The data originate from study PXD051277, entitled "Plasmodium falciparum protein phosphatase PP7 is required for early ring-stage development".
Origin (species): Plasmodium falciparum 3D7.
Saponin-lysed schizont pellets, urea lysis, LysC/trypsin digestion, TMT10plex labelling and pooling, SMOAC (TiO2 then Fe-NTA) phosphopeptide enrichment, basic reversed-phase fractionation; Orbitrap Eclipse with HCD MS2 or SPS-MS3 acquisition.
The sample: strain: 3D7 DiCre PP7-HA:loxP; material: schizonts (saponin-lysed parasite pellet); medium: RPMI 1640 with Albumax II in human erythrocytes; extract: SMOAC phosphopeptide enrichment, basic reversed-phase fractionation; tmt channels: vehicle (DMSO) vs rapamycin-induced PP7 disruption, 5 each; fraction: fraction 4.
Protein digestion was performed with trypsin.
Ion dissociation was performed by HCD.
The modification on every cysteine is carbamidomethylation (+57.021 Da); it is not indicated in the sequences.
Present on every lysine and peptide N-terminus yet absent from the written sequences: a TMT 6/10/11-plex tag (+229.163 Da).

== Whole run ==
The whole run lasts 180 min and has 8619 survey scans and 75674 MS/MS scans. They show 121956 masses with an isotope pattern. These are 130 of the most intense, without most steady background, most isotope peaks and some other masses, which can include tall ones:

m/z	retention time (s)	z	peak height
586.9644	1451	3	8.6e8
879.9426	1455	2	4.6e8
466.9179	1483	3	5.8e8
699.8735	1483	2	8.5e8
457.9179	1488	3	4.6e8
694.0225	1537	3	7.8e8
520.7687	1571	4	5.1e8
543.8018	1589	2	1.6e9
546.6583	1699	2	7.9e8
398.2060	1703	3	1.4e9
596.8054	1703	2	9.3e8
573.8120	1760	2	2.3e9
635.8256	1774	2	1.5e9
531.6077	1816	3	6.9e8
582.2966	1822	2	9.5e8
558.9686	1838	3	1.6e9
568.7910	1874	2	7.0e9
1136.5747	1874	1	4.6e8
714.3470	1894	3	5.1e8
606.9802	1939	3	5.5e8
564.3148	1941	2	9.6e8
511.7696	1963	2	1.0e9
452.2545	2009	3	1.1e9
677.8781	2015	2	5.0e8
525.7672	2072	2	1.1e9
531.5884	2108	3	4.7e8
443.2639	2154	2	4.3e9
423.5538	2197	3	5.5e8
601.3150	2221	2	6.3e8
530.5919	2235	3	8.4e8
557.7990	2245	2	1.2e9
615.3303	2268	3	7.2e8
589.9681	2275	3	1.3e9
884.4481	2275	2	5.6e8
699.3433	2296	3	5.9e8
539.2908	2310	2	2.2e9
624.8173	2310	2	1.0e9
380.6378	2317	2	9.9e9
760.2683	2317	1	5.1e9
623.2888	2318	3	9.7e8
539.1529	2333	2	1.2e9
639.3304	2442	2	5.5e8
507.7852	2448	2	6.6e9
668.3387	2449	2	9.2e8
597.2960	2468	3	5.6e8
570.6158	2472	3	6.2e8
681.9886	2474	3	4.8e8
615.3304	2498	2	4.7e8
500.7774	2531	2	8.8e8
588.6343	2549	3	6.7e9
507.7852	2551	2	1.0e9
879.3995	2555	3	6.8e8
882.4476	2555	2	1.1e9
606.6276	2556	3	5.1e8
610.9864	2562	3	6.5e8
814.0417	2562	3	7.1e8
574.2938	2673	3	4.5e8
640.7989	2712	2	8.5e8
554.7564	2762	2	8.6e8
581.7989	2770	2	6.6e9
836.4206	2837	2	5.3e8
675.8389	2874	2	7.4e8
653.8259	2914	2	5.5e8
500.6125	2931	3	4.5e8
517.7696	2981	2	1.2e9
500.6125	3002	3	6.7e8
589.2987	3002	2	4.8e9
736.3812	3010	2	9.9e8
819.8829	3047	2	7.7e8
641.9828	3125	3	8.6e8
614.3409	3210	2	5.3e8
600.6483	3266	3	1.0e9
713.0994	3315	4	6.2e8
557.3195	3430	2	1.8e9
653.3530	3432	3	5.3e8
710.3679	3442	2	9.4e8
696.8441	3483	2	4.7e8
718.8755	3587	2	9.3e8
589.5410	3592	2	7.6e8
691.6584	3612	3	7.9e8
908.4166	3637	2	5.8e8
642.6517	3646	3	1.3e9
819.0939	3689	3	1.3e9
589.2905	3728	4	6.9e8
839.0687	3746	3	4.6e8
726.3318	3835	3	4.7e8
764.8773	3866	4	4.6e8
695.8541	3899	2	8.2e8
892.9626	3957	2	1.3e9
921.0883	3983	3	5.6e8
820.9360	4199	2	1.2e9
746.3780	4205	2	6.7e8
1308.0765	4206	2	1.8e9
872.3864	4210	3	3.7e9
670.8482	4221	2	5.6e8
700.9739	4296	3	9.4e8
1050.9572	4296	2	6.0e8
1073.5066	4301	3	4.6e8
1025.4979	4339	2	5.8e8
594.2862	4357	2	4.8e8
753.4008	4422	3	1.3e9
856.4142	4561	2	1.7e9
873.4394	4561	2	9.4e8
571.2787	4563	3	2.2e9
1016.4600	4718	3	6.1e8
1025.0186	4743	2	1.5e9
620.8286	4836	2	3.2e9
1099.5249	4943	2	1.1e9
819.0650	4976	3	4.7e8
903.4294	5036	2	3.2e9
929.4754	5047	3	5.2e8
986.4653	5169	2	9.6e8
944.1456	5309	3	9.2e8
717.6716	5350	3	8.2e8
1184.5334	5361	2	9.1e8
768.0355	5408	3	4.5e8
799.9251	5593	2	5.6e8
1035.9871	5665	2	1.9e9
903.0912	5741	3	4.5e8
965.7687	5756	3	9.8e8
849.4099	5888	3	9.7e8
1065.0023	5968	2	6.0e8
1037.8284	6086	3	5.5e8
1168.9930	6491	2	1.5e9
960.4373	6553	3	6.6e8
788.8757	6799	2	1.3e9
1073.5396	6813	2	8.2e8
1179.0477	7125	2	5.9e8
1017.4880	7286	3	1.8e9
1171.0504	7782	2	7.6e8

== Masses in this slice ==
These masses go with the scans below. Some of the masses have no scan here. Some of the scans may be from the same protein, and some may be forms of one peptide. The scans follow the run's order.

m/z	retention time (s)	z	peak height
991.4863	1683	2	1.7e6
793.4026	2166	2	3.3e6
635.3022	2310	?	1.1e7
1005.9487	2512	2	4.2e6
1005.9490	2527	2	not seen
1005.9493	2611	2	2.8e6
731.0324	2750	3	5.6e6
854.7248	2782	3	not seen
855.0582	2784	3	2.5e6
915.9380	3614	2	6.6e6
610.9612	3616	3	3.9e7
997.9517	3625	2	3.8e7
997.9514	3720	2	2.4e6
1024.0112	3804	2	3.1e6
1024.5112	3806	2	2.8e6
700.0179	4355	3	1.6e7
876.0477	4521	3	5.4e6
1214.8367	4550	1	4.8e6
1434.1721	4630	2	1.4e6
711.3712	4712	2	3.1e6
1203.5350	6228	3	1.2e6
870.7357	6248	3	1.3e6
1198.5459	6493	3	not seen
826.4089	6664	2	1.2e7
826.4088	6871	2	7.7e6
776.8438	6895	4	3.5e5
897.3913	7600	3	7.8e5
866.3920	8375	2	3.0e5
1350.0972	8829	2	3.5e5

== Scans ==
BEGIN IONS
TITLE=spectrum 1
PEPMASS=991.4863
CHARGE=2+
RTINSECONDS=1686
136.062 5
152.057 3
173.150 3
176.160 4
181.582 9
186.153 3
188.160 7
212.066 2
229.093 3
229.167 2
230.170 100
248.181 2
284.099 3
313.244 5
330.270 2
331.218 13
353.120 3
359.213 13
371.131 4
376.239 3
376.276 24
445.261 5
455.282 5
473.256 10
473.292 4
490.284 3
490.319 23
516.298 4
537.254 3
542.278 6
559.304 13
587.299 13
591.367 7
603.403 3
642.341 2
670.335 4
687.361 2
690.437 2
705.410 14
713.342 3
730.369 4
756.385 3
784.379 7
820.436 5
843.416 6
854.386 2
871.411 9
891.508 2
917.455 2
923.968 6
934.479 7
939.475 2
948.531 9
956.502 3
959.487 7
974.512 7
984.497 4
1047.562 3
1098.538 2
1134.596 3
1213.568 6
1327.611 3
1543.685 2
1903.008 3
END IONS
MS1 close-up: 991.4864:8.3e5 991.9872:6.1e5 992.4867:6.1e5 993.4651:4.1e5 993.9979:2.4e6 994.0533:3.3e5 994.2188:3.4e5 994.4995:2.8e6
Candidate peptides:
1) ENNM[+15.9949]NSINDNTNK	high
Peak annotations:
  230.170 cleaved tag
  331.218 a1
  359.213 b1
  376.276 y1
  445.261 a2
  473.256 b2
  473.292 y2-NH3
  490.319 y2
  559.304 a3
  587.299 b3
  591.367 y3
  670.335 b4-CH4SO
  705.410 y4
  784.379 b5-CH4SO
  820.436 y5
  871.411 b6-CH4SO
  917.455 y6-NH3
  934.479 y6
  959.487 prec-CH4SO++
  984.497 b7-CH4SO
  1047.562 y7
  1098.538 b8-CH4SO
  1134.596 y8
  1213.568 b9-CH4SO
  1327.611 b10-CH4SO

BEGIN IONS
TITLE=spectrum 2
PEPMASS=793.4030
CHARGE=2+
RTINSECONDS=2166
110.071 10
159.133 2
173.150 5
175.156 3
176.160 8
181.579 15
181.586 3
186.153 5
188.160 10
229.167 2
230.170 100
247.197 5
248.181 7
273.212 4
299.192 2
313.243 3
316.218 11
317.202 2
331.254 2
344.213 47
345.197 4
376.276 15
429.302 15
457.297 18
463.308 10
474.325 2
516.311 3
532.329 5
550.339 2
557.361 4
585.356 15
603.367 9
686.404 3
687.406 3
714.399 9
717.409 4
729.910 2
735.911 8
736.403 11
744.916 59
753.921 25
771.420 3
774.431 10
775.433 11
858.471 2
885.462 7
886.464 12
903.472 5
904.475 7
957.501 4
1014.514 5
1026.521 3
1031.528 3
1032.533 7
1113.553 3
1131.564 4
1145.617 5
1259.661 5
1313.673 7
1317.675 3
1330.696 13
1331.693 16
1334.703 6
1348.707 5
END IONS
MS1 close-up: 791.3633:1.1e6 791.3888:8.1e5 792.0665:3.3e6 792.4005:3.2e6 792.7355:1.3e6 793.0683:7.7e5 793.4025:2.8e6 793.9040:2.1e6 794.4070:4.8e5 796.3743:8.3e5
Candidate peptides:
1) NIQEGNAS[+79.9663]SK	fairly high
Peak annotations:
  230.170 cleaved tag
  316.218 a1
  344.213 b1
  376.276 y1
  429.302 a2
  457.297 b2
  463.308 y2
  532.329 y3-H3PO4
  557.361 a3
  585.356 b3
  603.367 y4-H3PO4
  686.404 a4
  714.399 b4
  717.409 y5-H3PO4
  771.420 b5
  774.431 y6-H3PO4
  885.462 b6
  903.472 y7-H3PO4
  1031.528 y8-H3PO4

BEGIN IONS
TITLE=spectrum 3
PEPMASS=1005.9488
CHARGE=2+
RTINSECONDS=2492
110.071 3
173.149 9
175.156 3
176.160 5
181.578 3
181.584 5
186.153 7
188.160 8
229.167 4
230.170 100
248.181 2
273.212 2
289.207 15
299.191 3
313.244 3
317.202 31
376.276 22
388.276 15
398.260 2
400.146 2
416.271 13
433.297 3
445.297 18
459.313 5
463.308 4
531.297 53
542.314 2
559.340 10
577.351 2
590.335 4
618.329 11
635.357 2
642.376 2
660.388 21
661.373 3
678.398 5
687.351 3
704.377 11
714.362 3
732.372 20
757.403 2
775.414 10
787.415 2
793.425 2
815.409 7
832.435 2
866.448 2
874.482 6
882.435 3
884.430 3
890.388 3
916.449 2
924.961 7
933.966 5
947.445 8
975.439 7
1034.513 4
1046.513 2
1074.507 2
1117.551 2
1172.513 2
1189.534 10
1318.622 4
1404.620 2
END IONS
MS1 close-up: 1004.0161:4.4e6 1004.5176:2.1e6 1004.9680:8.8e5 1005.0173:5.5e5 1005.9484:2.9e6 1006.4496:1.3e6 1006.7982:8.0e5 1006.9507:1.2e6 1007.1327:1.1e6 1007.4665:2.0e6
Candidate peptides:
1) SVDSNM[+15.9949]CVDT[+79.9663]NSK	fairly high
2) SVDSNM[+15.9949]CVDTNS[+79.9663]K	very low
Peak annotations (best match):
  230.170 cleaved tag
  289.207 a1
  317.202 b1
  376.276 y1
  388.276 a2
  398.260 b2-H2O
  416.271 b2
  445.297 y2-H2O
  463.308 y2
  531.297 b3
  559.340 y3-H2O
  577.351 y3
  590.335 a4
  618.329 b4
  660.388 y4-H3PO4
  704.377 a5
  714.362 b5-H2O
  732.372 b5
  775.414 y5-H3PO4
  815.409 b6-CH4SO
  874.482 y6-H3PO4
  975.439 b7-CH4SO
  1034.513 y7-H3PO4
  1074.507 b8-CH4SO
  1189.534 b9-CH4SO

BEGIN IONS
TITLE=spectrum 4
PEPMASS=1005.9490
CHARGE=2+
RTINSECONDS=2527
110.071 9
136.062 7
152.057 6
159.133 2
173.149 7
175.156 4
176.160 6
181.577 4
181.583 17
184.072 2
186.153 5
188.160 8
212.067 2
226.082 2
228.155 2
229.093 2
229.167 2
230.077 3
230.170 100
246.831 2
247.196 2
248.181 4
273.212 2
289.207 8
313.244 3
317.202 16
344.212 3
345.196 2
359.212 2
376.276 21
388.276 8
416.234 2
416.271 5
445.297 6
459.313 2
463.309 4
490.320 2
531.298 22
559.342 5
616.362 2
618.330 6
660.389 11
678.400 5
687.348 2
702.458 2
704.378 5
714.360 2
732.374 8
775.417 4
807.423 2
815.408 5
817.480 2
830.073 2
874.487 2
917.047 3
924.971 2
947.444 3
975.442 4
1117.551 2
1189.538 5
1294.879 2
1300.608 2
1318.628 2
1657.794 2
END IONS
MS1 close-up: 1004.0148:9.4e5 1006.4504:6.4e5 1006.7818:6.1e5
The same precursor as scan 3. A modification may sit on another residue here, which would move the fragments between the two sites. Recurring here: that scan's b1, b2, b3, b4, b5 and y1.
Candidate peptides:
1) SVDSNM[+15.9949]CVDTNS[+79.9663]K	medium
2) SVDSNM[+15.9949]CVDT[+79.9663]NSK	very low
Peak annotations (best match):
  230.170 cleaved tag
  289.207 a1
  317.202 b1
  376.276 y1
  388.276 a2
  416.271 b2
  445.297 y2-H3PO4
  531.298 b3
  559.342 y3-H3PO4
  618.330 b4
  660.389 y4-H3PO4
  704.378 a5
  714.360 b5-H2O
  732.374 b5
  775.417 y5-H3PO4
  815.408 b6-CH4SO
  874.487 y6-H3PO4
  975.442 b7-CH4SO
  1189.538 b9-CH4SO

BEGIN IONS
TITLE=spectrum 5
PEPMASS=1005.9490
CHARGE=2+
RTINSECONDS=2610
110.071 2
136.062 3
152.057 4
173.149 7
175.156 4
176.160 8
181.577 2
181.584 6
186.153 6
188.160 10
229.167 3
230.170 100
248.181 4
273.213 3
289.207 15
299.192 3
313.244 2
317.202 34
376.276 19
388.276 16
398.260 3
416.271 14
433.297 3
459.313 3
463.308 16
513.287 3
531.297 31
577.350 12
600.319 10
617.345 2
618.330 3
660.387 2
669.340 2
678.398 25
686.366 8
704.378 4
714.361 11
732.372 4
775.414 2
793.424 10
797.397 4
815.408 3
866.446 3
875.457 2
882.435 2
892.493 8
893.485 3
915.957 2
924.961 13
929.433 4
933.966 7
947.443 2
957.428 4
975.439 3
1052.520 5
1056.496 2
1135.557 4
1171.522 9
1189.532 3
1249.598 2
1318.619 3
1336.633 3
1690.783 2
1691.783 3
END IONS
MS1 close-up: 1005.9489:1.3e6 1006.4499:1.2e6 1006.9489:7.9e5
Same precursor as scan 3, but 2 min later. A modification may sit on another residue here, which would move the fragments between the two sites. Shared peaks include scan 3's b1, b2, b3, y1, y2 and y3.
Candidate peptides:
1) SVDS[+79.9663]NM[+15.9949]CVDTNSK	high
Peak annotations:
  230.170 cleaved tag
  289.207 a1
  317.202 b1
  376.276 y1
  388.276 a2
  398.260 b2-H2O
  416.271 b2
  463.308 y2
  513.287 b3-H2O
  531.297 b3
  577.350 y3
  600.319 b4-H3PO4
  660.387 y4-H2O
  678.398 y4
  714.361 b5-H3PO4
  775.414 y5-H2O
  793.424 y5
  892.493 y6
  1052.520 y7
  1135.557 y8-CH4SO
  1249.598 y9-CH4SO

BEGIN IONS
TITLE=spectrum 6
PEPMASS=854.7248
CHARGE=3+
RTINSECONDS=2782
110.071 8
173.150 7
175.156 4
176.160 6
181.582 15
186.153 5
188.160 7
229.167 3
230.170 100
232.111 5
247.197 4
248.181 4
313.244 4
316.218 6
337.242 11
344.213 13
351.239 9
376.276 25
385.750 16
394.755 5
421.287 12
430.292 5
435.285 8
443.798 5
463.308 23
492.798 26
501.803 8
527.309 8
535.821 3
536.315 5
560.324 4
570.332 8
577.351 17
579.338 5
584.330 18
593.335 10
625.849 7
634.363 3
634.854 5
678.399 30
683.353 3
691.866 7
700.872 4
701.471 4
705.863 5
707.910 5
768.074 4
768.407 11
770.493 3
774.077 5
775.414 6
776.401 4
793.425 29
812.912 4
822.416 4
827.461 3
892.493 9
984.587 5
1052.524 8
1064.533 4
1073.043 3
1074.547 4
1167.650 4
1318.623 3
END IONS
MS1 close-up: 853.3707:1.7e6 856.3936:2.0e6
Compared with scan 5, this peptide measures about 551.27 Da heavier. Shared peaks include that scan's y1, y2, y3, y4, y5, y6 and y7.
Candidate peptides:
1) NKS[+79.9663]VDS[+79.9663]NM[+15.9949]CVDTNSK	high
Peak annotations:
  230.170 cleaved tag
  316.218 a1
  344.213 b1
  351.239 b2++
  376.276 y1
  385.750 b3-H3PO4++
  435.285 b4-H3PO4++
  463.308 y2
  492.798 b5-H3PO4++
  560.324 y3-NH3
  577.351 y3
  678.399 y4
  701.471 b2
  770.493 b3-H3PO4
  775.414 y5-H2O
  776.401 y5-NH3
  793.425 y5
  892.493 y6
  984.587 b5-H3PO4
  1052.524 y7

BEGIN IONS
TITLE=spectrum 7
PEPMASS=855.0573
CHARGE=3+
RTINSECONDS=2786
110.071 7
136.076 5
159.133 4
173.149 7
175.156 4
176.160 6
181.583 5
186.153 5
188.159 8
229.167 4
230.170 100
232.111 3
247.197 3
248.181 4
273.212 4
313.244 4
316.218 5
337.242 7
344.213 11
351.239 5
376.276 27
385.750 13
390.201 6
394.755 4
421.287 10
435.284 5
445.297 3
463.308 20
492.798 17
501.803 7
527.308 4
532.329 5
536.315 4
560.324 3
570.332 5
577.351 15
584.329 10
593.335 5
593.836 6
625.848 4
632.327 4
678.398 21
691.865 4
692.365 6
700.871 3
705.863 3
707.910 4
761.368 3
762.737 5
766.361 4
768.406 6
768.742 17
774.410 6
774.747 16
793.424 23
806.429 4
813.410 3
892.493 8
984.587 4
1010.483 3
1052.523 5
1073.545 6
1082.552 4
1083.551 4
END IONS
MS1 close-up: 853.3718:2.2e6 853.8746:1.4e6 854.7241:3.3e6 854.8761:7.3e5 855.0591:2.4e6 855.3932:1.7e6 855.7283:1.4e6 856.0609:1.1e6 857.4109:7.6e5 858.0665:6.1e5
Candidate peptides:
1) NKS[+79.9663]VDS[+79.9663]NM[+15.9949]CVDTNSK selected as M+1	high
Peak annotations:
  230.170 cleaved tag
  316.218 a1
  344.213 b1
  351.239 b2++
  376.276 y1
  385.750 b3-H3PO4++
  435.284 b4-H3PO4++
  445.297 y2-H2O
  463.308 y2
  492.798 b5-H3PO4++
  560.324 y3-NH3
  577.351 y3
  678.398 y4
  793.424 y5
  892.493 y6
  984.587 b5-H3PO4
  1052.523 y7

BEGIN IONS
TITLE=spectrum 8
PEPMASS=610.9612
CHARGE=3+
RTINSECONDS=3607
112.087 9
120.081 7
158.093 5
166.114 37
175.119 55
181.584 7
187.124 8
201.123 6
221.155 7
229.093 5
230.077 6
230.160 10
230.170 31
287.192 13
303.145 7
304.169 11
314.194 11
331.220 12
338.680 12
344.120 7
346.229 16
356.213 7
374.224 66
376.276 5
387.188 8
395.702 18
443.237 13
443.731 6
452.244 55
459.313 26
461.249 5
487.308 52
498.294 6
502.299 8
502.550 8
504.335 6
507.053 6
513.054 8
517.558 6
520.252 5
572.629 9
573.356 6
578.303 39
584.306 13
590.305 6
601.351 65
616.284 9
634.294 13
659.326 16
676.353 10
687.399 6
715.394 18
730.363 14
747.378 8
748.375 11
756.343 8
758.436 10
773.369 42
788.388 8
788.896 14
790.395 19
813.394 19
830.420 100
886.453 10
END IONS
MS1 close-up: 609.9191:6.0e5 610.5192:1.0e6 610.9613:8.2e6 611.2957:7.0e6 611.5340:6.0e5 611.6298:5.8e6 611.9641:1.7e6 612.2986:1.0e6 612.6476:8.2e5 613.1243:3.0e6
Candidate peptides:
1) GSINNDINS[+79.9663]FERR	high
Peak annotations:
  112.087 imm(R-NH3)
  120.081 imm(F)
  158.093 y1-NH3
  166.114 y2++
  175.119 y1
  201.123 SI internal
  229.093 NN internal
  230.077 ND internal
  230.170 cleaved tag
  287.192 b1
  304.169 y4++
  314.194 y2-NH3
  331.220 y2
  338.680 y5-H3PO4++
  344.120 NND internal
  346.229 a2
  356.213 b2-H2O
  374.224 b2
  395.702 y6-H3PO4++
  443.237 y3-NH3
  452.244 y7-H3PO4++
  459.313 a3
  487.308 b3
  573.356 a4
  578.303 prec-H3PO4+++
  590.305 y4-NH3
  601.351 b4
  676.353 y5-H3PO4
  687.399 a5
  715.394 b5
  790.395 y6-H3PO4
  813.394 b6-NH3
  830.420 b6

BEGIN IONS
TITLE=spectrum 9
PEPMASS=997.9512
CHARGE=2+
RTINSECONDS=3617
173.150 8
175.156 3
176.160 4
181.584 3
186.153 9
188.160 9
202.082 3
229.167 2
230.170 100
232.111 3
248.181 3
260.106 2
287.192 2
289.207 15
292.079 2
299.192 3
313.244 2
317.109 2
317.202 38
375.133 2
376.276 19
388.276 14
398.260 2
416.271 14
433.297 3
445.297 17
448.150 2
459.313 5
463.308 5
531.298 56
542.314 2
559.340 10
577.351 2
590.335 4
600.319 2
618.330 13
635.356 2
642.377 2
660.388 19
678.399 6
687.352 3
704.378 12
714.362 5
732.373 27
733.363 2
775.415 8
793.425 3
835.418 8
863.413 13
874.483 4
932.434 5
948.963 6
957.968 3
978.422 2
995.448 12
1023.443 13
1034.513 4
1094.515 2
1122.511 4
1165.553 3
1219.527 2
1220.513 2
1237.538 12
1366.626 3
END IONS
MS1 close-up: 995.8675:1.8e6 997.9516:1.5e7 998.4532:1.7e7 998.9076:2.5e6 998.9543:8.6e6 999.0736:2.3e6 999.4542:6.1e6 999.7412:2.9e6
Relative to scan 3, the neutral mass is about 16.00 Da lighter. Shared peaks include scan 3's b1, b2, b3, b4, b5, y1, y2 and y3.
Candidate peptides:
1) SVDSNMCVDT[+79.9663]NSK	fairly high
2) SVDSNMCVDTNS[+79.9663]K	very low
Peak annotations (best match):
  202.082 SN internal
  230.170 cleaved tag
  232.111 CV-CO internal
  260.106 CV internal
  289.207 a1
  292.079 MC internal
  317.109 DSN internal
  317.202 b1
  375.133 CVD internal
  376.276 y1
  388.276 a2
  398.260 b2-H2O
  416.271 b2
  445.297 y2-H2O
  448.150 DSNM internal
  463.308 y2
  531.298 b3
  559.340 y3-H2O
  577.351 y3
  590.335 a4
  600.319 b4-H2O
  618.330 b4
  660.388 y4-H3PO4
  704.378 a5
  714.362 b5-H2O
  732.373 b5
  775.415 y5-H3PO4
  835.418 a6
  863.413 b6
  874.483 y6-H3PO4
  948.963 prec-H3PO4++
  995.448 a7
  1023.443 b7
  1034.513 y7-H3PO4
  1094.515 a8
  1122.511 b8
  1165.553 y8-H3PO4
  1219.527 b9-H2O
  1220.513 b9-NH3
  1237.538 b9
  1366.626 y10-H3PO4

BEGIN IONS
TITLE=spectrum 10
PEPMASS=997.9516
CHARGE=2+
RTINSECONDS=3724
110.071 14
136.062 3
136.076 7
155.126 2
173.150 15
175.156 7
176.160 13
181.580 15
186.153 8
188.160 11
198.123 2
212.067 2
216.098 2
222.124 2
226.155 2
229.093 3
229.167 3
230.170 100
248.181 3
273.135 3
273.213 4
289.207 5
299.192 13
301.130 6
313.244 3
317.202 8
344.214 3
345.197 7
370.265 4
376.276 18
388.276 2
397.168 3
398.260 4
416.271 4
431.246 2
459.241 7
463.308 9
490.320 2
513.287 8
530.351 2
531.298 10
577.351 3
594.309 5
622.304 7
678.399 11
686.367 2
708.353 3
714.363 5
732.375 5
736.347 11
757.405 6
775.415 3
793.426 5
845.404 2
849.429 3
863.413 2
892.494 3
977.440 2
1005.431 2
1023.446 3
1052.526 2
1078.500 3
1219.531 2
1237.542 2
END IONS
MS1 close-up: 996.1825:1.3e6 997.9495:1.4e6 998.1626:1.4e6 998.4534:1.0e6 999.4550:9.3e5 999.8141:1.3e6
The same precursor as scan 9, but 2 min later. A modification may sit on another residue here, which would move the fragments between the two sites. Shared peaks include that scan's b1, b2, b3, y1, y2 and y3.
Candidate peptides:
1) SVDS[+79.9663]NMCVDTNSK	fairly high
2) S[+79.9663]VDSNMCVDTNSK	very low
Peak annotations (best match):
  230.170 cleaved tag
  289.207 a1
  317.202 b1
  376.276 y1
  388.276 a2
  398.260 b2-H2O
  416.271 b2
  463.308 y2
  513.287 b3-H2O
  531.298 b3
  577.351 y3
  678.399 y4
  714.363 b5-H3PO4
  775.415 y5-H2O
  793.426 y5
  845.404 b6-H3PO4
  892.494 y6
  1005.431 b7-H3PO4
  1052.526 y7
  1219.531 b9-H3PO4

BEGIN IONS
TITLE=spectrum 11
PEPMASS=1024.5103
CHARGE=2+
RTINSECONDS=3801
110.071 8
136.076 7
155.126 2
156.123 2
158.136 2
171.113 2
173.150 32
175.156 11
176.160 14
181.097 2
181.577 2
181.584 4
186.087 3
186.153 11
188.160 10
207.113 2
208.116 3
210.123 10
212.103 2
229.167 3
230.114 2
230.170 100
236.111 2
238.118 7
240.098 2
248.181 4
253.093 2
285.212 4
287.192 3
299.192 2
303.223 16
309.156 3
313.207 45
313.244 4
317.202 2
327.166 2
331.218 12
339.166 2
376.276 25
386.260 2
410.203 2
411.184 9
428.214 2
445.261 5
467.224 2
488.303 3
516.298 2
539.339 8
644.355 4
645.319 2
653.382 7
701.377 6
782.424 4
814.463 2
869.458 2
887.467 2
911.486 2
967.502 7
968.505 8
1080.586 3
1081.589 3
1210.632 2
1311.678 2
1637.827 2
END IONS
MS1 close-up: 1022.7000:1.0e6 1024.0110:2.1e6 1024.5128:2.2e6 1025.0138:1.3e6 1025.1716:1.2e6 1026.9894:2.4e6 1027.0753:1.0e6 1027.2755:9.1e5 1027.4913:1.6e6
Candidate peptides:
1) T[+79.9663]PTQTEIGQENYK selected as M+1	medium
2) TPTQT[+79.9663]EIGQENYK selected as M+1	very low
3) TPT[+79.9663]QTEIGQENYK selected as M+1	very low
Peak annotations (best match):
  136.076 imm(Y)
  230.170 cleaved tag
  376.276 y1
  411.184 b1
  539.339 y2
  653.382 y3
  782.424 y4
  869.458 b6-H3PO4
  967.502 y6
  968.505 y6 13C
  1080.586 y7
  1081.589 y7 13C

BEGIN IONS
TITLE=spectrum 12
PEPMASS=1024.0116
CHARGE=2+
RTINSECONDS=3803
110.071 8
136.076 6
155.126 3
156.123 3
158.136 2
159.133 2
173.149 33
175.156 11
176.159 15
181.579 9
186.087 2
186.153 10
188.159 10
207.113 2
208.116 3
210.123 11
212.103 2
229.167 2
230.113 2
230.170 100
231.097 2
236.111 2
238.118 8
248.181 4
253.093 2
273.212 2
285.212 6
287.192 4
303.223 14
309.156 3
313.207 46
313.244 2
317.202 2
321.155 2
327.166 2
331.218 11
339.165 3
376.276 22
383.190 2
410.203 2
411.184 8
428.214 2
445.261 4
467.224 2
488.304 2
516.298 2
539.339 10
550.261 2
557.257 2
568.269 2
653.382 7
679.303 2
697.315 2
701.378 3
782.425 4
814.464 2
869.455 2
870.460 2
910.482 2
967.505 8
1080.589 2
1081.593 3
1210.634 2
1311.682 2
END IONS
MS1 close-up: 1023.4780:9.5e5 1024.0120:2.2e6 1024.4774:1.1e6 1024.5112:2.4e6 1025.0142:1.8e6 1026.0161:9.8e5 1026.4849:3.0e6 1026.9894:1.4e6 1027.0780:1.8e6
Candidate peptides:
1) T[+79.9663]PTQTEIGQENYK	fairly high
2) TPTQT[+79.9663]EIGQENYK	very low
3) TPT[+79.9663]QTEIGQENYK	very low
Peak annotations (best match):
  136.076 imm(Y)
  230.170 cleaved tag
  376.276 y1
  383.190 a1
  411.184 b1
  539.339 y2
  653.382 y3
  782.425 y4
  869.455 b6-H3PO4
  870.460 b6-H3PO4 13C
  910.482 y5
  967.505 y6
  1080.589 y7
  1081.593 y7 13C

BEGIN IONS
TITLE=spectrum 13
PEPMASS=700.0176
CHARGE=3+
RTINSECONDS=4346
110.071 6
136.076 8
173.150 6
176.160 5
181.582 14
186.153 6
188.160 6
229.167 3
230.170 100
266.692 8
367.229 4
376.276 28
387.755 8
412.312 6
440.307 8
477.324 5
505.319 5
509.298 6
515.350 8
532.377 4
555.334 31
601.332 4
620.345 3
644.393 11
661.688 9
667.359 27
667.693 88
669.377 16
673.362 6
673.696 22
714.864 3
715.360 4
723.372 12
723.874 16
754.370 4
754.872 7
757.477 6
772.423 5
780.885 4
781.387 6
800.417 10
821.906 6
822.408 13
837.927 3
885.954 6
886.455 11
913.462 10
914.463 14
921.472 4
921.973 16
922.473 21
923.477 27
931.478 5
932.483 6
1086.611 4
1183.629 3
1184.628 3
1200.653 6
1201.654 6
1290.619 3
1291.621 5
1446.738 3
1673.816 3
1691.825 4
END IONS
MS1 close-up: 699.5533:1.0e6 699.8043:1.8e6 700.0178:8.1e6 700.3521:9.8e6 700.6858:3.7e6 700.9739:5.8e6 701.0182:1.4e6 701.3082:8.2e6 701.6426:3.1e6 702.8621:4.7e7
Candidate peptides:
1) PLDNMNS[+79.9663]NELERK	high
Peak annotations:
  230.170 cleaved tag
  266.692 y2++
  376.276 y1
  387.755 y4++
  412.312 a2
  440.307 b2
  509.298 y6++
  515.350 y2-NH3
  532.377 y2
  555.334 b3
  644.393 y3-NH3
  667.359 prec-H3PO4+++
  669.377 b4
  723.372 y10-H3PO4++
  723.874 y10-H3PO4++ 13C
  757.477 y4-NH3
  772.423 a5
  780.885 y11-H3PO4++
  781.387 y11-H3PO4++ 13C
  800.417 b5
  914.463 b6
  1086.611 y7-H3PO4
  1200.653 y8-H3PO4
  1201.654 y8-H3PO4 13C

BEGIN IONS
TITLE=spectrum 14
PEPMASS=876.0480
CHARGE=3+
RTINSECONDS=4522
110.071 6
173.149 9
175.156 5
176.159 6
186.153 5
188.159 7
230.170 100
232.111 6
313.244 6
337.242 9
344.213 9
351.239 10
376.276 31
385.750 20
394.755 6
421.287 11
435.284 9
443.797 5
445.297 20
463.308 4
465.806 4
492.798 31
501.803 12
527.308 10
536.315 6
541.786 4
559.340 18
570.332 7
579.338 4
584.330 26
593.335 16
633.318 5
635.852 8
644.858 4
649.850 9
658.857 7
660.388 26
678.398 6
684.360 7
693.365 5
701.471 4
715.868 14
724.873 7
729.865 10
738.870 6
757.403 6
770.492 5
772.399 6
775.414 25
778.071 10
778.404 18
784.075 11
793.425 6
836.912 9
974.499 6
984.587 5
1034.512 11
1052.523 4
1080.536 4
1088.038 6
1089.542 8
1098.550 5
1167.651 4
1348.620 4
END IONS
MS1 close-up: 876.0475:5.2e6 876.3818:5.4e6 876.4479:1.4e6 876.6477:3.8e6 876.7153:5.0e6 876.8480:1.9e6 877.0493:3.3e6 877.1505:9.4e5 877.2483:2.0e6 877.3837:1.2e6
Against scan 6, the neutral mass is about 63.97 Da heavier. The peaks in common include scan 6's b1, b2, b2++ and y1.
Candidate peptides:
1) NKS[+79.9663]VDS[+79.9663]NMCVDTNS[+79.9663]K	medium
2) NKS[+79.9663]VDS[+79.9663]NMCVDT[+79.9663]NSK	very low
Peak annotations (best match):
  230.170 cleaved tag
  344.213 b1
  351.239 b2++
  376.276 y1
  385.750 b3-H3PO4++
  435.284 b4-H3PO4++
  445.297 y2-H3PO4
  492.798 b5-H3PO4++
  541.786 b5++
  559.340 y3-H3PO4
  633.318 b7-H3PO4++
  660.388 y4-H3PO4
  701.471 b2
  770.492 b3-H3PO4
  775.414 y5-H3PO4
  984.587 b5-H3PO4
  1034.512 y7-H3PO4

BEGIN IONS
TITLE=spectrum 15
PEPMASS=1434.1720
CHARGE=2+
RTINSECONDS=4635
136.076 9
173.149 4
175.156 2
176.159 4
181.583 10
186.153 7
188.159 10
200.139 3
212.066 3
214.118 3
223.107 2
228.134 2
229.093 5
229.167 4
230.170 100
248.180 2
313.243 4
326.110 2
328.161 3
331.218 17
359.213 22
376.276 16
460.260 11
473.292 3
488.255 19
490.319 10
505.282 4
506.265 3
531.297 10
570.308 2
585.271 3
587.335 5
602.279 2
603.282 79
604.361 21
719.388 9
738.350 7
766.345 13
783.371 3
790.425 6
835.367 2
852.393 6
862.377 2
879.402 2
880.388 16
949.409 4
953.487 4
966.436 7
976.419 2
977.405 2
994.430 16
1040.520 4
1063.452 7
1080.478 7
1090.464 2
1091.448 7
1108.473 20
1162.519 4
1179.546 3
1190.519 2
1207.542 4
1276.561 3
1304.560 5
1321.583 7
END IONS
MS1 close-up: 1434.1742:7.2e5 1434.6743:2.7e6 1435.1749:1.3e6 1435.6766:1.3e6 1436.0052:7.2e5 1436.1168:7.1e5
Candidate peptides:
1) EEDYNNNVNIYTESYADNNK	high
Peak annotations:
  136.076 imm(Y)
  200.139 NI-CO internal
  214.118 NV internal
  228.134 NI internal
  229.093 NN internal
  230.170 cleaved tag
  328.161 NNV internal
  331.218 a1
  359.213 b1
  376.276 y1
  460.260 a2
  473.292 y2-NH3
  488.255 b2
  490.319 y2
  585.271 b3-H2O
  587.335 y3-NH3
  603.282 b3
  604.361 y3
  719.388 y4
  738.350 a4
  766.345 b4
  790.425 y5
  852.393 a5
  862.377 b5-H2O
  880.388 b5
  953.487 y6
  966.436 a6
  976.419 b6-H2O
  977.405 b6-NH3
  994.430 b6
  1040.520 y7
  1080.478 a7
  1090.464 b7-H2O
  1091.448 b7-NH3
  1108.473 b7
  1179.546 a8
  1190.519 b8-NH3
  1207.542 b8
  1304.560 b9-NH3
  1321.583 b9

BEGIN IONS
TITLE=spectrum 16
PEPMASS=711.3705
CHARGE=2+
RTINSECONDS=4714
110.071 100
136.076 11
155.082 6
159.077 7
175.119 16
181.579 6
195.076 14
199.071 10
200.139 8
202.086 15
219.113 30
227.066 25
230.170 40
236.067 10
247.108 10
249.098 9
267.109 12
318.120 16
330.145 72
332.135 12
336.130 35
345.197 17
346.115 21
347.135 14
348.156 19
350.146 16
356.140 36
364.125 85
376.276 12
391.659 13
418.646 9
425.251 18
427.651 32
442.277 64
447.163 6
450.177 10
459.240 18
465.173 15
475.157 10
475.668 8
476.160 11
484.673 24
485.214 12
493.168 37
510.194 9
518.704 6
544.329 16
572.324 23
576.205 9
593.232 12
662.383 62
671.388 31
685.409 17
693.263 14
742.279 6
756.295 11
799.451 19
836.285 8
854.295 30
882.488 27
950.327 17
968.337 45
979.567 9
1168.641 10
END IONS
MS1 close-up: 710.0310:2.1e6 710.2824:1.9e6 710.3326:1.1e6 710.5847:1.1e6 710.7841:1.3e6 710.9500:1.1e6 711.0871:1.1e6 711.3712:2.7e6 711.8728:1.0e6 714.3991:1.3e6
Candidate peptides:
1) DNLLNT[+79.9663]PGIR	high
Peak annotations:
  175.119 y1
  230.170 cleaved tag
  345.197 b1
  425.251 y4-NH3
  442.277 y4
  459.240 b2
  544.329 a3
  572.324 b3
  662.383 prec-H3PO4++
  685.409 b4
  799.451 b5
  882.488 b6-H3PO4
  979.567 y9-H3PO4

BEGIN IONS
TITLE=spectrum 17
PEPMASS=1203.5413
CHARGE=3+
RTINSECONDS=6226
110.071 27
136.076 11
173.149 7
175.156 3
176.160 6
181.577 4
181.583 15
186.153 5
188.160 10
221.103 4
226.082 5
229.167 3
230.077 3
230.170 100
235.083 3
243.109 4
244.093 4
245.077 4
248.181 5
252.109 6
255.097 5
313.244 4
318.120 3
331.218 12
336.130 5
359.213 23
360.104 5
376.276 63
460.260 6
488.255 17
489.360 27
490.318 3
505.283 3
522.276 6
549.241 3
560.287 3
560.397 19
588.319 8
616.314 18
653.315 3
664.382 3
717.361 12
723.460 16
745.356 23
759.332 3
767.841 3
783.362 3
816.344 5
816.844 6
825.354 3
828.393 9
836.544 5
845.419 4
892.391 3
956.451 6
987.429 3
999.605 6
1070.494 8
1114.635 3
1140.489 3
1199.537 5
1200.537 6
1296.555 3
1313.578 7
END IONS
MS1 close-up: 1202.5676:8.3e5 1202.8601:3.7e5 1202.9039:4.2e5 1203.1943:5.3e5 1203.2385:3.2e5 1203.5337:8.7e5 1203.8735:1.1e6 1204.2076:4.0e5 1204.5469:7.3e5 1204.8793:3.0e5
Candidate peptides:
1) EEQEM[+15.9949]QNENHT[+79.9663]DVNQVDEDYLYALK	high
Peak annotations:
  110.071 imm(H)
  136.076 imm(Y)
  226.082 NE-H2O internal
  230.170 cleaved tag
  243.109 QN internal
  244.093 NE internal
  245.077 DE internal
  252.109 NH internal
  331.218 a1
  359.213 b1
  360.104 DED internal
  376.276 y1
  460.260 a2
  488.255 b2
  489.360 y2
  560.397 y3
  588.319 a3
  616.314 b3
  717.361 a4
  723.460 y4
  745.356 b4
  828.393 b5-CH4SO
  836.544 y5
  892.391 b5
  956.451 b6-CH4SO
  999.605 y6
  1070.494 b7-CH4SO
  1114.635 y7
  1199.537 b8-CH4SO
  1200.537 b8-CH4SO 13C
  1313.578 b9-CH4SO

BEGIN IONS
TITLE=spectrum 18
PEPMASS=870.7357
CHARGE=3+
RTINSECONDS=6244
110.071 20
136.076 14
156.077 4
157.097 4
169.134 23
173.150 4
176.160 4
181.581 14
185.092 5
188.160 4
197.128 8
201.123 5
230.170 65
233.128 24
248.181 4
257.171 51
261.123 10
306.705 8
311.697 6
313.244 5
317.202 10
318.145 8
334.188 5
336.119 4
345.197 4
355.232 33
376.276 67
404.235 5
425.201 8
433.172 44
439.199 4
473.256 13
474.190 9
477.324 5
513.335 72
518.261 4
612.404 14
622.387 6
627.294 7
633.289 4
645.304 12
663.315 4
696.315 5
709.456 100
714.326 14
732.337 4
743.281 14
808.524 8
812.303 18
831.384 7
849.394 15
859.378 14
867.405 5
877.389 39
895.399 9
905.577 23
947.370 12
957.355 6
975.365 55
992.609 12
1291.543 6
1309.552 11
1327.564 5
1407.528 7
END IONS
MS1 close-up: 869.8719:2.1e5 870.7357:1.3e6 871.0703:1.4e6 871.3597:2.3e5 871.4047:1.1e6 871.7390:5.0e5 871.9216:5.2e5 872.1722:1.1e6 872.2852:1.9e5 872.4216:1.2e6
Candidate peptides:
1) SSS[+79.9663]GDSYPY[+79.9663]GDISPVPVHK	medium
2) SSS[+79.9663]GDSY[+79.9663]PYGDISPVPVHK	very low
Peak annotations (best match):
  110.071 imm(H)
  136.076 imm(Y)
  157.097 SP-CO internal
  169.134 PV-CO internal
  185.092 SP internal
  197.128 PV internal
  201.123 IS internal
  230.170 cleaved tag
  233.128 YP-CO internal
  257.171 y2++
  261.123 YP internal
  306.705 y3++
  317.202 b1
  334.188 PVH internal
  355.232 y4++
  376.276 y1
  404.235 b2
  473.256 b3-H3PO4
  513.335 y2
  612.404 y3
  645.304 b5-H3PO4
  709.456 y4
  732.337 b6-H3PO4
  743.281 b5
  808.524 y5
  812.303 b6-H2O
  895.399 b7-H3PO4
  905.577 y6
  975.365 b7-H2O
  992.609 y7
  1407.528 b11-H3PO4

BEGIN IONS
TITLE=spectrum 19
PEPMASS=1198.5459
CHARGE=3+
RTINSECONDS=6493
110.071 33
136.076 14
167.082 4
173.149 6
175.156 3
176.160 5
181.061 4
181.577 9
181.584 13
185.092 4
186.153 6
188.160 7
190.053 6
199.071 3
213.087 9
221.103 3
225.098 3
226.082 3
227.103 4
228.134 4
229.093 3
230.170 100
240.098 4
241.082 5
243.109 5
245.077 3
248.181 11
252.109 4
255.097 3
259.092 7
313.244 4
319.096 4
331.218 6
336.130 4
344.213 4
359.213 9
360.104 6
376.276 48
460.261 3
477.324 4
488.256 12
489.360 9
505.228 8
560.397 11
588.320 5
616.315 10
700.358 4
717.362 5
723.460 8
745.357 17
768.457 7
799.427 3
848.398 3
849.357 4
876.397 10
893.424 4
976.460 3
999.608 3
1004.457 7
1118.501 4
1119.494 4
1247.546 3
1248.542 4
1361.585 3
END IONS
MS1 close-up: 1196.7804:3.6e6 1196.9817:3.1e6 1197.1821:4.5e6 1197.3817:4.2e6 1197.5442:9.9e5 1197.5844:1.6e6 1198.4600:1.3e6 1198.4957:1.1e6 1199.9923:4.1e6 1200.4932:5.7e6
Candidate peptides:
1) EEQEMQNENHT[+79.9663]DVNQVDEDYLYALK selected as M+1	fairly high
Peak annotations:
  110.071 imm(H)
  136.076 imm(Y)
  228.134 QV internal
  230.170 cleaved tag
  243.109 QN internal
  245.077 DE internal
  252.109 NH internal
  331.218 a1
  359.213 b1
  360.104 DED internal
  376.276 y1
  460.261 a2
  488.256 b2
  489.360 y2
  560.397 y3
  588.320 a3
  616.315 b3
  717.362 a4
  723.460 y4
  745.357 b4
  848.398 a5
  876.397 b5
  976.460 a6
  999.608 y6
  1004.457 b6
  1118.501 b7
  1247.546 b8
  1248.542 b8 13C
  1361.585 b9

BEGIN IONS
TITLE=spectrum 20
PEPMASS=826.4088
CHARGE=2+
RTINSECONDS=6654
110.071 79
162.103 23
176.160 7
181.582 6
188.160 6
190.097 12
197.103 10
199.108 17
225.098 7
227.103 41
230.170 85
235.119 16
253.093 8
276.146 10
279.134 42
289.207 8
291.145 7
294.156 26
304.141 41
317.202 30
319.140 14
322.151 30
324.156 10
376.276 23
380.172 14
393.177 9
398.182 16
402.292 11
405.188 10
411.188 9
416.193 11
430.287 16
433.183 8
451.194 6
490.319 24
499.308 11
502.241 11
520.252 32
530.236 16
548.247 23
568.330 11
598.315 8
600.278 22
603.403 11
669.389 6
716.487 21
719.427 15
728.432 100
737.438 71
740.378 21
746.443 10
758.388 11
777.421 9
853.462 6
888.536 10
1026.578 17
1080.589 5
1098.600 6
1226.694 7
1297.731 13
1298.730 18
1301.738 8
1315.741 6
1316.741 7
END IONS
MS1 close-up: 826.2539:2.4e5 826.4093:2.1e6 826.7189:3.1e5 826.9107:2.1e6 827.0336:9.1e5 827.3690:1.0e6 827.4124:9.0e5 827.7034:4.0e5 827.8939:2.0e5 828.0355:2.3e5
Candidate peptides:
1) SIS[+79.9663]S[+79.9663]GDLLNK	fairly high
Peak annotations:
  230.170 cleaved tag
  289.207 a1
  317.202 b1
  376.276 y1
  402.292 a2
  430.287 b2
  490.319 y2
  499.308 b3-H3PO4
  603.403 y3
  716.487 y4
  777.421 prec-H3PO4++
  888.536 y6

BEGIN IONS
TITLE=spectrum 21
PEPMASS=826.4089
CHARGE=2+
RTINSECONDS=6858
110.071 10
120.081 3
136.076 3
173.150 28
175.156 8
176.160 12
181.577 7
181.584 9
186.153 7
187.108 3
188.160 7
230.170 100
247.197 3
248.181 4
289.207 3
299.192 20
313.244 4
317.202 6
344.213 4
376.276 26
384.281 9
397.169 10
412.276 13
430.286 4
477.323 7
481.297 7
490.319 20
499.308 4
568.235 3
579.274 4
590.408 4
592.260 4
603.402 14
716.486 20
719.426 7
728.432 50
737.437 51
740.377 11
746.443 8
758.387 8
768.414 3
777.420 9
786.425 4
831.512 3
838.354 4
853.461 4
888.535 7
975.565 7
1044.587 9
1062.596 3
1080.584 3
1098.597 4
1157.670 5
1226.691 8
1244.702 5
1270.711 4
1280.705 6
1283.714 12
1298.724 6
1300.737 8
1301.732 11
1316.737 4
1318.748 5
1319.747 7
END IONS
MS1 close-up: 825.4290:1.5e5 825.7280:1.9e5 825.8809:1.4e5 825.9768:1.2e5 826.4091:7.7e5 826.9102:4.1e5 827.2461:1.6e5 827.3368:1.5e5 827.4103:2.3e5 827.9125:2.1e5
Same precursor as scan 20, but 3 min later. A modification may sit on another residue here, which would move the fragments between the two sites. The peaks in common include that scan's y1, y2, y3, y4 and y6.
Candidate peptides:
1) S[+79.9663]IS[+79.9663]SGDLLNK	medium
2) S[+79.9663]ISS[+79.9663]GDLLNK	very low
Peak annotations (best match):
  230.170 cleaved tag
  376.276 y1
  397.169 b1
  412.276 b2-H3PO4
  490.319 y2
  579.274 b3-H3PO4
  603.402 y3
  716.486 y4
  777.420 prec-H3PO4++
  831.512 y5
  838.354 b6-H3PO4
  888.535 y6
  975.565 y7
  1044.587 y8-H3PO4
  1157.670 y9-H3PO4

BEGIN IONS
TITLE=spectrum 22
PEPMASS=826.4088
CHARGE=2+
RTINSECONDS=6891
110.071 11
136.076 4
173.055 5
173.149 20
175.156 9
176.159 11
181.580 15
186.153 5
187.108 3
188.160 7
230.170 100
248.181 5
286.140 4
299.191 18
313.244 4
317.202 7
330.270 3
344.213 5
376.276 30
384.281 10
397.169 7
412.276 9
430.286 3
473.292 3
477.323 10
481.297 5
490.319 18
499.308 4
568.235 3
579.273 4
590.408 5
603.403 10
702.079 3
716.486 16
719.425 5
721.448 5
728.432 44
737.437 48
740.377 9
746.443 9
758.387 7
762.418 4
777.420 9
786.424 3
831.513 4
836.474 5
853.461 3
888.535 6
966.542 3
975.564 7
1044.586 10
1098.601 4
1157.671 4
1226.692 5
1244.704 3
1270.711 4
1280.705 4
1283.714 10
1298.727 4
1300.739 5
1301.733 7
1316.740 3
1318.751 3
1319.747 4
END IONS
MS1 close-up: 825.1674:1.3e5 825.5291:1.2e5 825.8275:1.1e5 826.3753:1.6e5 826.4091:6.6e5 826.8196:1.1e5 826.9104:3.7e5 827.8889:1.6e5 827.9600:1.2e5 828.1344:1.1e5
Same precursor as scan 20, but 4 min later. A modification may sit on another residue here, which would move the fragments between the two sites. Shared peaks include scan 20's y1, y2, y3, y4 and y6.
Candidate peptides:
1) S[+79.9663]IS[+79.9663]SGDLLNK	medium
2) S[+79.9663]ISS[+79.9663]GDLLNK	very low
Peak annotations (best match):
  230.170 cleaved tag
  286.140 GDL internal
  376.276 y1
  397.169 b1
  412.276 b2-H3PO4
  473.292 y2-NH3
  490.319 y2
  579.273 b3-H3PO4
  603.403 y3
  716.486 y4
  777.420 prec-H3PO4++
  831.513 y5
  888.535 y6
  975.564 y7
  1044.586 y8-H3PO4
  1157.671 y9-H3PO4

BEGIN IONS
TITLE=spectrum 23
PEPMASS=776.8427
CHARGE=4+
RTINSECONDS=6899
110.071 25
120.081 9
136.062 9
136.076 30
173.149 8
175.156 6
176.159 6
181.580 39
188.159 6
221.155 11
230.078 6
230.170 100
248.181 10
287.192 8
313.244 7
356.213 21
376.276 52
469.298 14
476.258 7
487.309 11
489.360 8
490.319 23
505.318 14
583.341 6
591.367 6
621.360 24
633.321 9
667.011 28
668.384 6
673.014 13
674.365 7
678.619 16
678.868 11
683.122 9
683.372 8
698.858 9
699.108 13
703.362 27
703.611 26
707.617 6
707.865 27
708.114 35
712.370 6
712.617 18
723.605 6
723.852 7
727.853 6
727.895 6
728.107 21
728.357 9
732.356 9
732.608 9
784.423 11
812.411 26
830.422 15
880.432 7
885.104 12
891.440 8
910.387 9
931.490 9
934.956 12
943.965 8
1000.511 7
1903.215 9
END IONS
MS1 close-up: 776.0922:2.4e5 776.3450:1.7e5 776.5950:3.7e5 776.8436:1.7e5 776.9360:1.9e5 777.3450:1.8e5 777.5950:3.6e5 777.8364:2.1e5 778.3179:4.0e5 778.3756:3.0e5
Candidate peptides: unknown

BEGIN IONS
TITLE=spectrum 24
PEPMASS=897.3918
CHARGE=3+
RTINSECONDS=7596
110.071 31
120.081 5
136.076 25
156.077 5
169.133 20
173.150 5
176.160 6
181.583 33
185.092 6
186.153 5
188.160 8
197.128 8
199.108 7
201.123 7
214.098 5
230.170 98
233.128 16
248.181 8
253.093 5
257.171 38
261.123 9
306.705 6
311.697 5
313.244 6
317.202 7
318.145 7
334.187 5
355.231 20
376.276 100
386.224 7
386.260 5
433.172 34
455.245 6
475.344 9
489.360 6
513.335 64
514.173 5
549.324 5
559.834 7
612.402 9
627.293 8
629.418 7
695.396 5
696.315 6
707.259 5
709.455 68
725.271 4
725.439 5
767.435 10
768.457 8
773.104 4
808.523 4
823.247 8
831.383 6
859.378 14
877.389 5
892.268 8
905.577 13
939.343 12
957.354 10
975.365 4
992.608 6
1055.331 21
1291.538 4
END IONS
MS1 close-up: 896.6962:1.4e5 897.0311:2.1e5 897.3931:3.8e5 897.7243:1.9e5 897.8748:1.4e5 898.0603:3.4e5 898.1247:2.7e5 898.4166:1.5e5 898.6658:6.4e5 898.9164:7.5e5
Candidate peptides:
1) SS[+79.9663]S[+79.9663]GDS[+79.9663]YPYGDISPVPVHK	medium
2) SS[+79.9663]S[+79.9663]GDSYPY[+79.9663]GDISPVPVHK	very low
3) SS[+79.9663]S[+79.9663]GDSY[+79.9663]PYGDISPVPVHK	very low
Peak annotations (best match):
  110.071 imm(H)
  136.076 imm(Y)
  169.133 PV-CO internal
  185.092 SP internal
  197.128 PV internal
  201.123 IS internal
  230.170 cleaved tag
  233.128 YP-CO internal
  257.171 y2++
  261.123 YP internal
  306.705 y3++
  317.202 b1
  318.145 PYG internal
  334.187 PVH internal
  355.231 y4++
  376.276 y1
  386.224 b2-H3PO4
  433.172 PYGD internal
  513.335 y2
  612.402 y3
  709.455 y4
  725.271 b5-H3PO4
  808.523 y5
  823.247 b5
  892.268 b6-H3PO4
  905.577 y6
  992.608 y7
  1055.331 b7-H3PO4

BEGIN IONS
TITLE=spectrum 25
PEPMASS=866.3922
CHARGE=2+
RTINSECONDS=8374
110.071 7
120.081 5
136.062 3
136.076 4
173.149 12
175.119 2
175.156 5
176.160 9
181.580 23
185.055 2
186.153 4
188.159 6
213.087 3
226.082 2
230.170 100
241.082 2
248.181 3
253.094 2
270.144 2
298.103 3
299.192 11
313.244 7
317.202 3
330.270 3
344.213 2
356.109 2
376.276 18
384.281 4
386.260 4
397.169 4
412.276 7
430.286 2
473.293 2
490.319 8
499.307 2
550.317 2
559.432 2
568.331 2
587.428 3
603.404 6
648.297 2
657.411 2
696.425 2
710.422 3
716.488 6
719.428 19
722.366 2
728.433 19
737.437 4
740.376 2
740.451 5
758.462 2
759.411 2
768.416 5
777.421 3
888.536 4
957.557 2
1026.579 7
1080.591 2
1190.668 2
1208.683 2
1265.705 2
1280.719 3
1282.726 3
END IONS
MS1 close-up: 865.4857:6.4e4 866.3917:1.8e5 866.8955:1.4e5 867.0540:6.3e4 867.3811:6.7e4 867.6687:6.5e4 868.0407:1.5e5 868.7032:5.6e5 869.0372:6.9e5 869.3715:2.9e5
Relative to scan 20, this peptide measures about 79.97 Da heavier. The peaks in common include that scan's y1, y2, y3, y4 and y6. Moved by the same mass: that scan's b1 to 397.169.
Candidate peptides:
1) S[+79.9663]IS[+79.9663]S[+79.9663]GDLLNK	fairly high
Peak annotations:
  230.170 cleaved tag
  376.276 y1
  397.169 b1
  412.276 b2-H3PO4
  473.293 y2-NH3
  490.319 y2
  603.404 y3
  716.488 y4
  888.536 y6
  957.557 y7-H3PO4

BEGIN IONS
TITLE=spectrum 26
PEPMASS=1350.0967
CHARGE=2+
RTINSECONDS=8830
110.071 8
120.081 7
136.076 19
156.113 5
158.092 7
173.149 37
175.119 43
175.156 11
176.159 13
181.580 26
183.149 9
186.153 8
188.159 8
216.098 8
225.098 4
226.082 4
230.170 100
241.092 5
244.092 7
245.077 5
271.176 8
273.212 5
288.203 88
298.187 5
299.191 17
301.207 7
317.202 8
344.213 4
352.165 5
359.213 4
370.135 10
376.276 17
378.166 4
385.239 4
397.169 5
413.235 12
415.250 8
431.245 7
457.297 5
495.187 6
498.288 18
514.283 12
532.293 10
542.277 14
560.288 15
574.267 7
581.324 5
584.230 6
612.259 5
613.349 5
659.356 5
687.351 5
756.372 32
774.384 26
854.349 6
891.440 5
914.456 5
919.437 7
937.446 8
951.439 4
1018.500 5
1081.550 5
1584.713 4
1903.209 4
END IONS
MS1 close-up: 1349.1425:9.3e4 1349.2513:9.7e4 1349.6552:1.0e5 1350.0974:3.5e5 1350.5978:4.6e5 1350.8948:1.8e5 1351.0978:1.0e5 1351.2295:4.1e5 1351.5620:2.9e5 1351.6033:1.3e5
Candidate peptides:
1) SNEVDYVLNEFTCS[+79.9663]TNNDIR	very low
2) SNEVDYVLNEFT[+79.9663]CSTNNDIR	very low
3) S[+79.9663]NEVDYVLNEFTCSTNNDIR	very low
4) SNEVDYVLNEFTCST[+79.9663]NNDIR	very low
Peak annotations (best match):
  120.081 imm(F)
  136.076 imm(Y)
  158.092 y1-NH3
  175.119 y1
  216.098 TN internal
  226.082 NE-H2O internal
  230.170 cleaved tag
  244.092 NE internal
  271.176 y2-NH3
  288.203 y2
  317.202 b1
  378.166 VDY internal
  413.235 b2-H2O
  431.245 b2
  532.293 a3
  542.277 b3-H2O
  560.288 b3
  659.356 b4
  756.372 b5-H2O
  774.384 b5
  919.437 b6-H2O
  937.446 b6
  1018.500 b7-H2O

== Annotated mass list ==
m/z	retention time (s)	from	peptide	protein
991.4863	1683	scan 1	ENNM[+15.9949]NSINDNTNK	Uncharacterized protein (Q8I2R3)
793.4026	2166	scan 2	NIQEGNAS[+79.9663]SK	Uncharacterized protein (Q8I2R3)
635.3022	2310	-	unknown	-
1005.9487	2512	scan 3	SVDSNM[+15.9949]CVDT[+79.9663]NSK (site uncertain)	Uncharacterized protein (Q8I2R3)
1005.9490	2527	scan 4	SVDSNM[+15.9949]CVDTNS[+79.9663]K (site uncertain)	Uncharacterized protein (Q8I2R3)
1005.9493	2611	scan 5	SVDS[+79.9663]NM[+15.9949]CVDTNSK	Uncharacterized protein (Q8I2R3)
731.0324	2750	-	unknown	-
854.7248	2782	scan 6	NKS[+79.9663]VDS[+79.9663]NM[+15.9949]CVDTNSK	Uncharacterized protein (Q8I2R3)
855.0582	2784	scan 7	NKS[+79.9663]VDS[+79.9663]NM[+15.9949]CVDTNSK selected as M+1	Uncharacterized protein (Q8I2R3)
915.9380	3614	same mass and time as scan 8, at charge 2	GSINNDINS[+79.9663]FERR	Uncharacterized protein (Q8I2R3)
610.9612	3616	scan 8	GSINNDINS[+79.9663]FERR	Uncharacterized protein (Q8I2R3)
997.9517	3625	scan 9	SVDSNMCVDT[+79.9663]NSK (site uncertain)	Uncharacterized protein (Q8I2R3)
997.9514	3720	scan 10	SVDS[+79.9663]NMCVDTNSK (site uncertain)	Uncharacterized protein (Q8I2R3)
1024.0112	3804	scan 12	T[+79.9663]PTQTEIGQENYK (site uncertain)	Uncharacterized protein (Q8I2R3)
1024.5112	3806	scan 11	T[+79.9663]PTQTEIGQENYK selected as M+1 (site uncertain)	Uncharacterized protein (Q8I2R3)
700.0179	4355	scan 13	PLDNMNS[+79.9663]NELERK	Uncharacterized protein (Q8I2R3)
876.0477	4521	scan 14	NKS[+79.9663]VDS[+79.9663]NMCVDTNS[+79.9663]K (site uncertain)	Uncharacterized protein (Q8I2R3)
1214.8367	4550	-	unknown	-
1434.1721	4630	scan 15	EEDYNNNVNIYTESYADNNK	Uncharacterized protein (Q8I2R3)
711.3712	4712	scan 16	DNLLNT[+79.9663]PGIR	Uncharacterized protein (Q8I2R3)
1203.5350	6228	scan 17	EEQEM[+15.9949]QNENHT[+79.9663]DVNQVDEDYLYALK	Uncharacterized protein (Q8I2R3)
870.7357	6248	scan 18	SSS[+79.9663]GDSYPY[+79.9663]GDISPVPVHK (site uncertain)	Uncharacterized protein (Q8I2R3)
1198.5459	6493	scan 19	EEQEMQNENHT[+79.9663]DVNQVDEDYLYALK selected as M+1	Uncharacterized protein (Q8I2R3)
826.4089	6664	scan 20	SIS[+79.9663]S[+79.9663]GDLLNK	Uncharacterized protein (Q8I2R3)
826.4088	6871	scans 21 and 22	S[+79.9663]IS[+79.9663]SGDLLNK (site uncertain)	Uncharacterized protein (Q8I2R3)
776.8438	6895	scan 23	unknown	-
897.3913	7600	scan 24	SS[+79.9663]S[+79.9663]GDS[+79.9663]YPYGDISPVPVHK (site uncertain)	Uncharacterized protein (Q8I2R3)
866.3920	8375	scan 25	S[+79.9663]IS[+79.9663]S[+79.9663]GDLLNK	Uncharacterized protein (Q8I2R3)
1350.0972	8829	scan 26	SNEVDYVLNEFTCS[+79.9663]TNNDIR (site uncertain)	Uncharacterized protein (Q8I2R3)

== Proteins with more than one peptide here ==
- Scans 1, 2, 3, 4, 5, 6, 7, 8, 9, 10, 11, 12, 13, 14, 15, 16, 17, 18, 19, 20, 21, 22, 24, 25 and 26: 13 peptides of Uncharacterized protein (PF3D7_0924400, Q8I2R3). These scans cover residues 57-81, 274-293, 403-415, 495-514, 629-653, 669-687, 748-757, 888-900, 1154-1176 and 1185-1197 of its 1245 residues.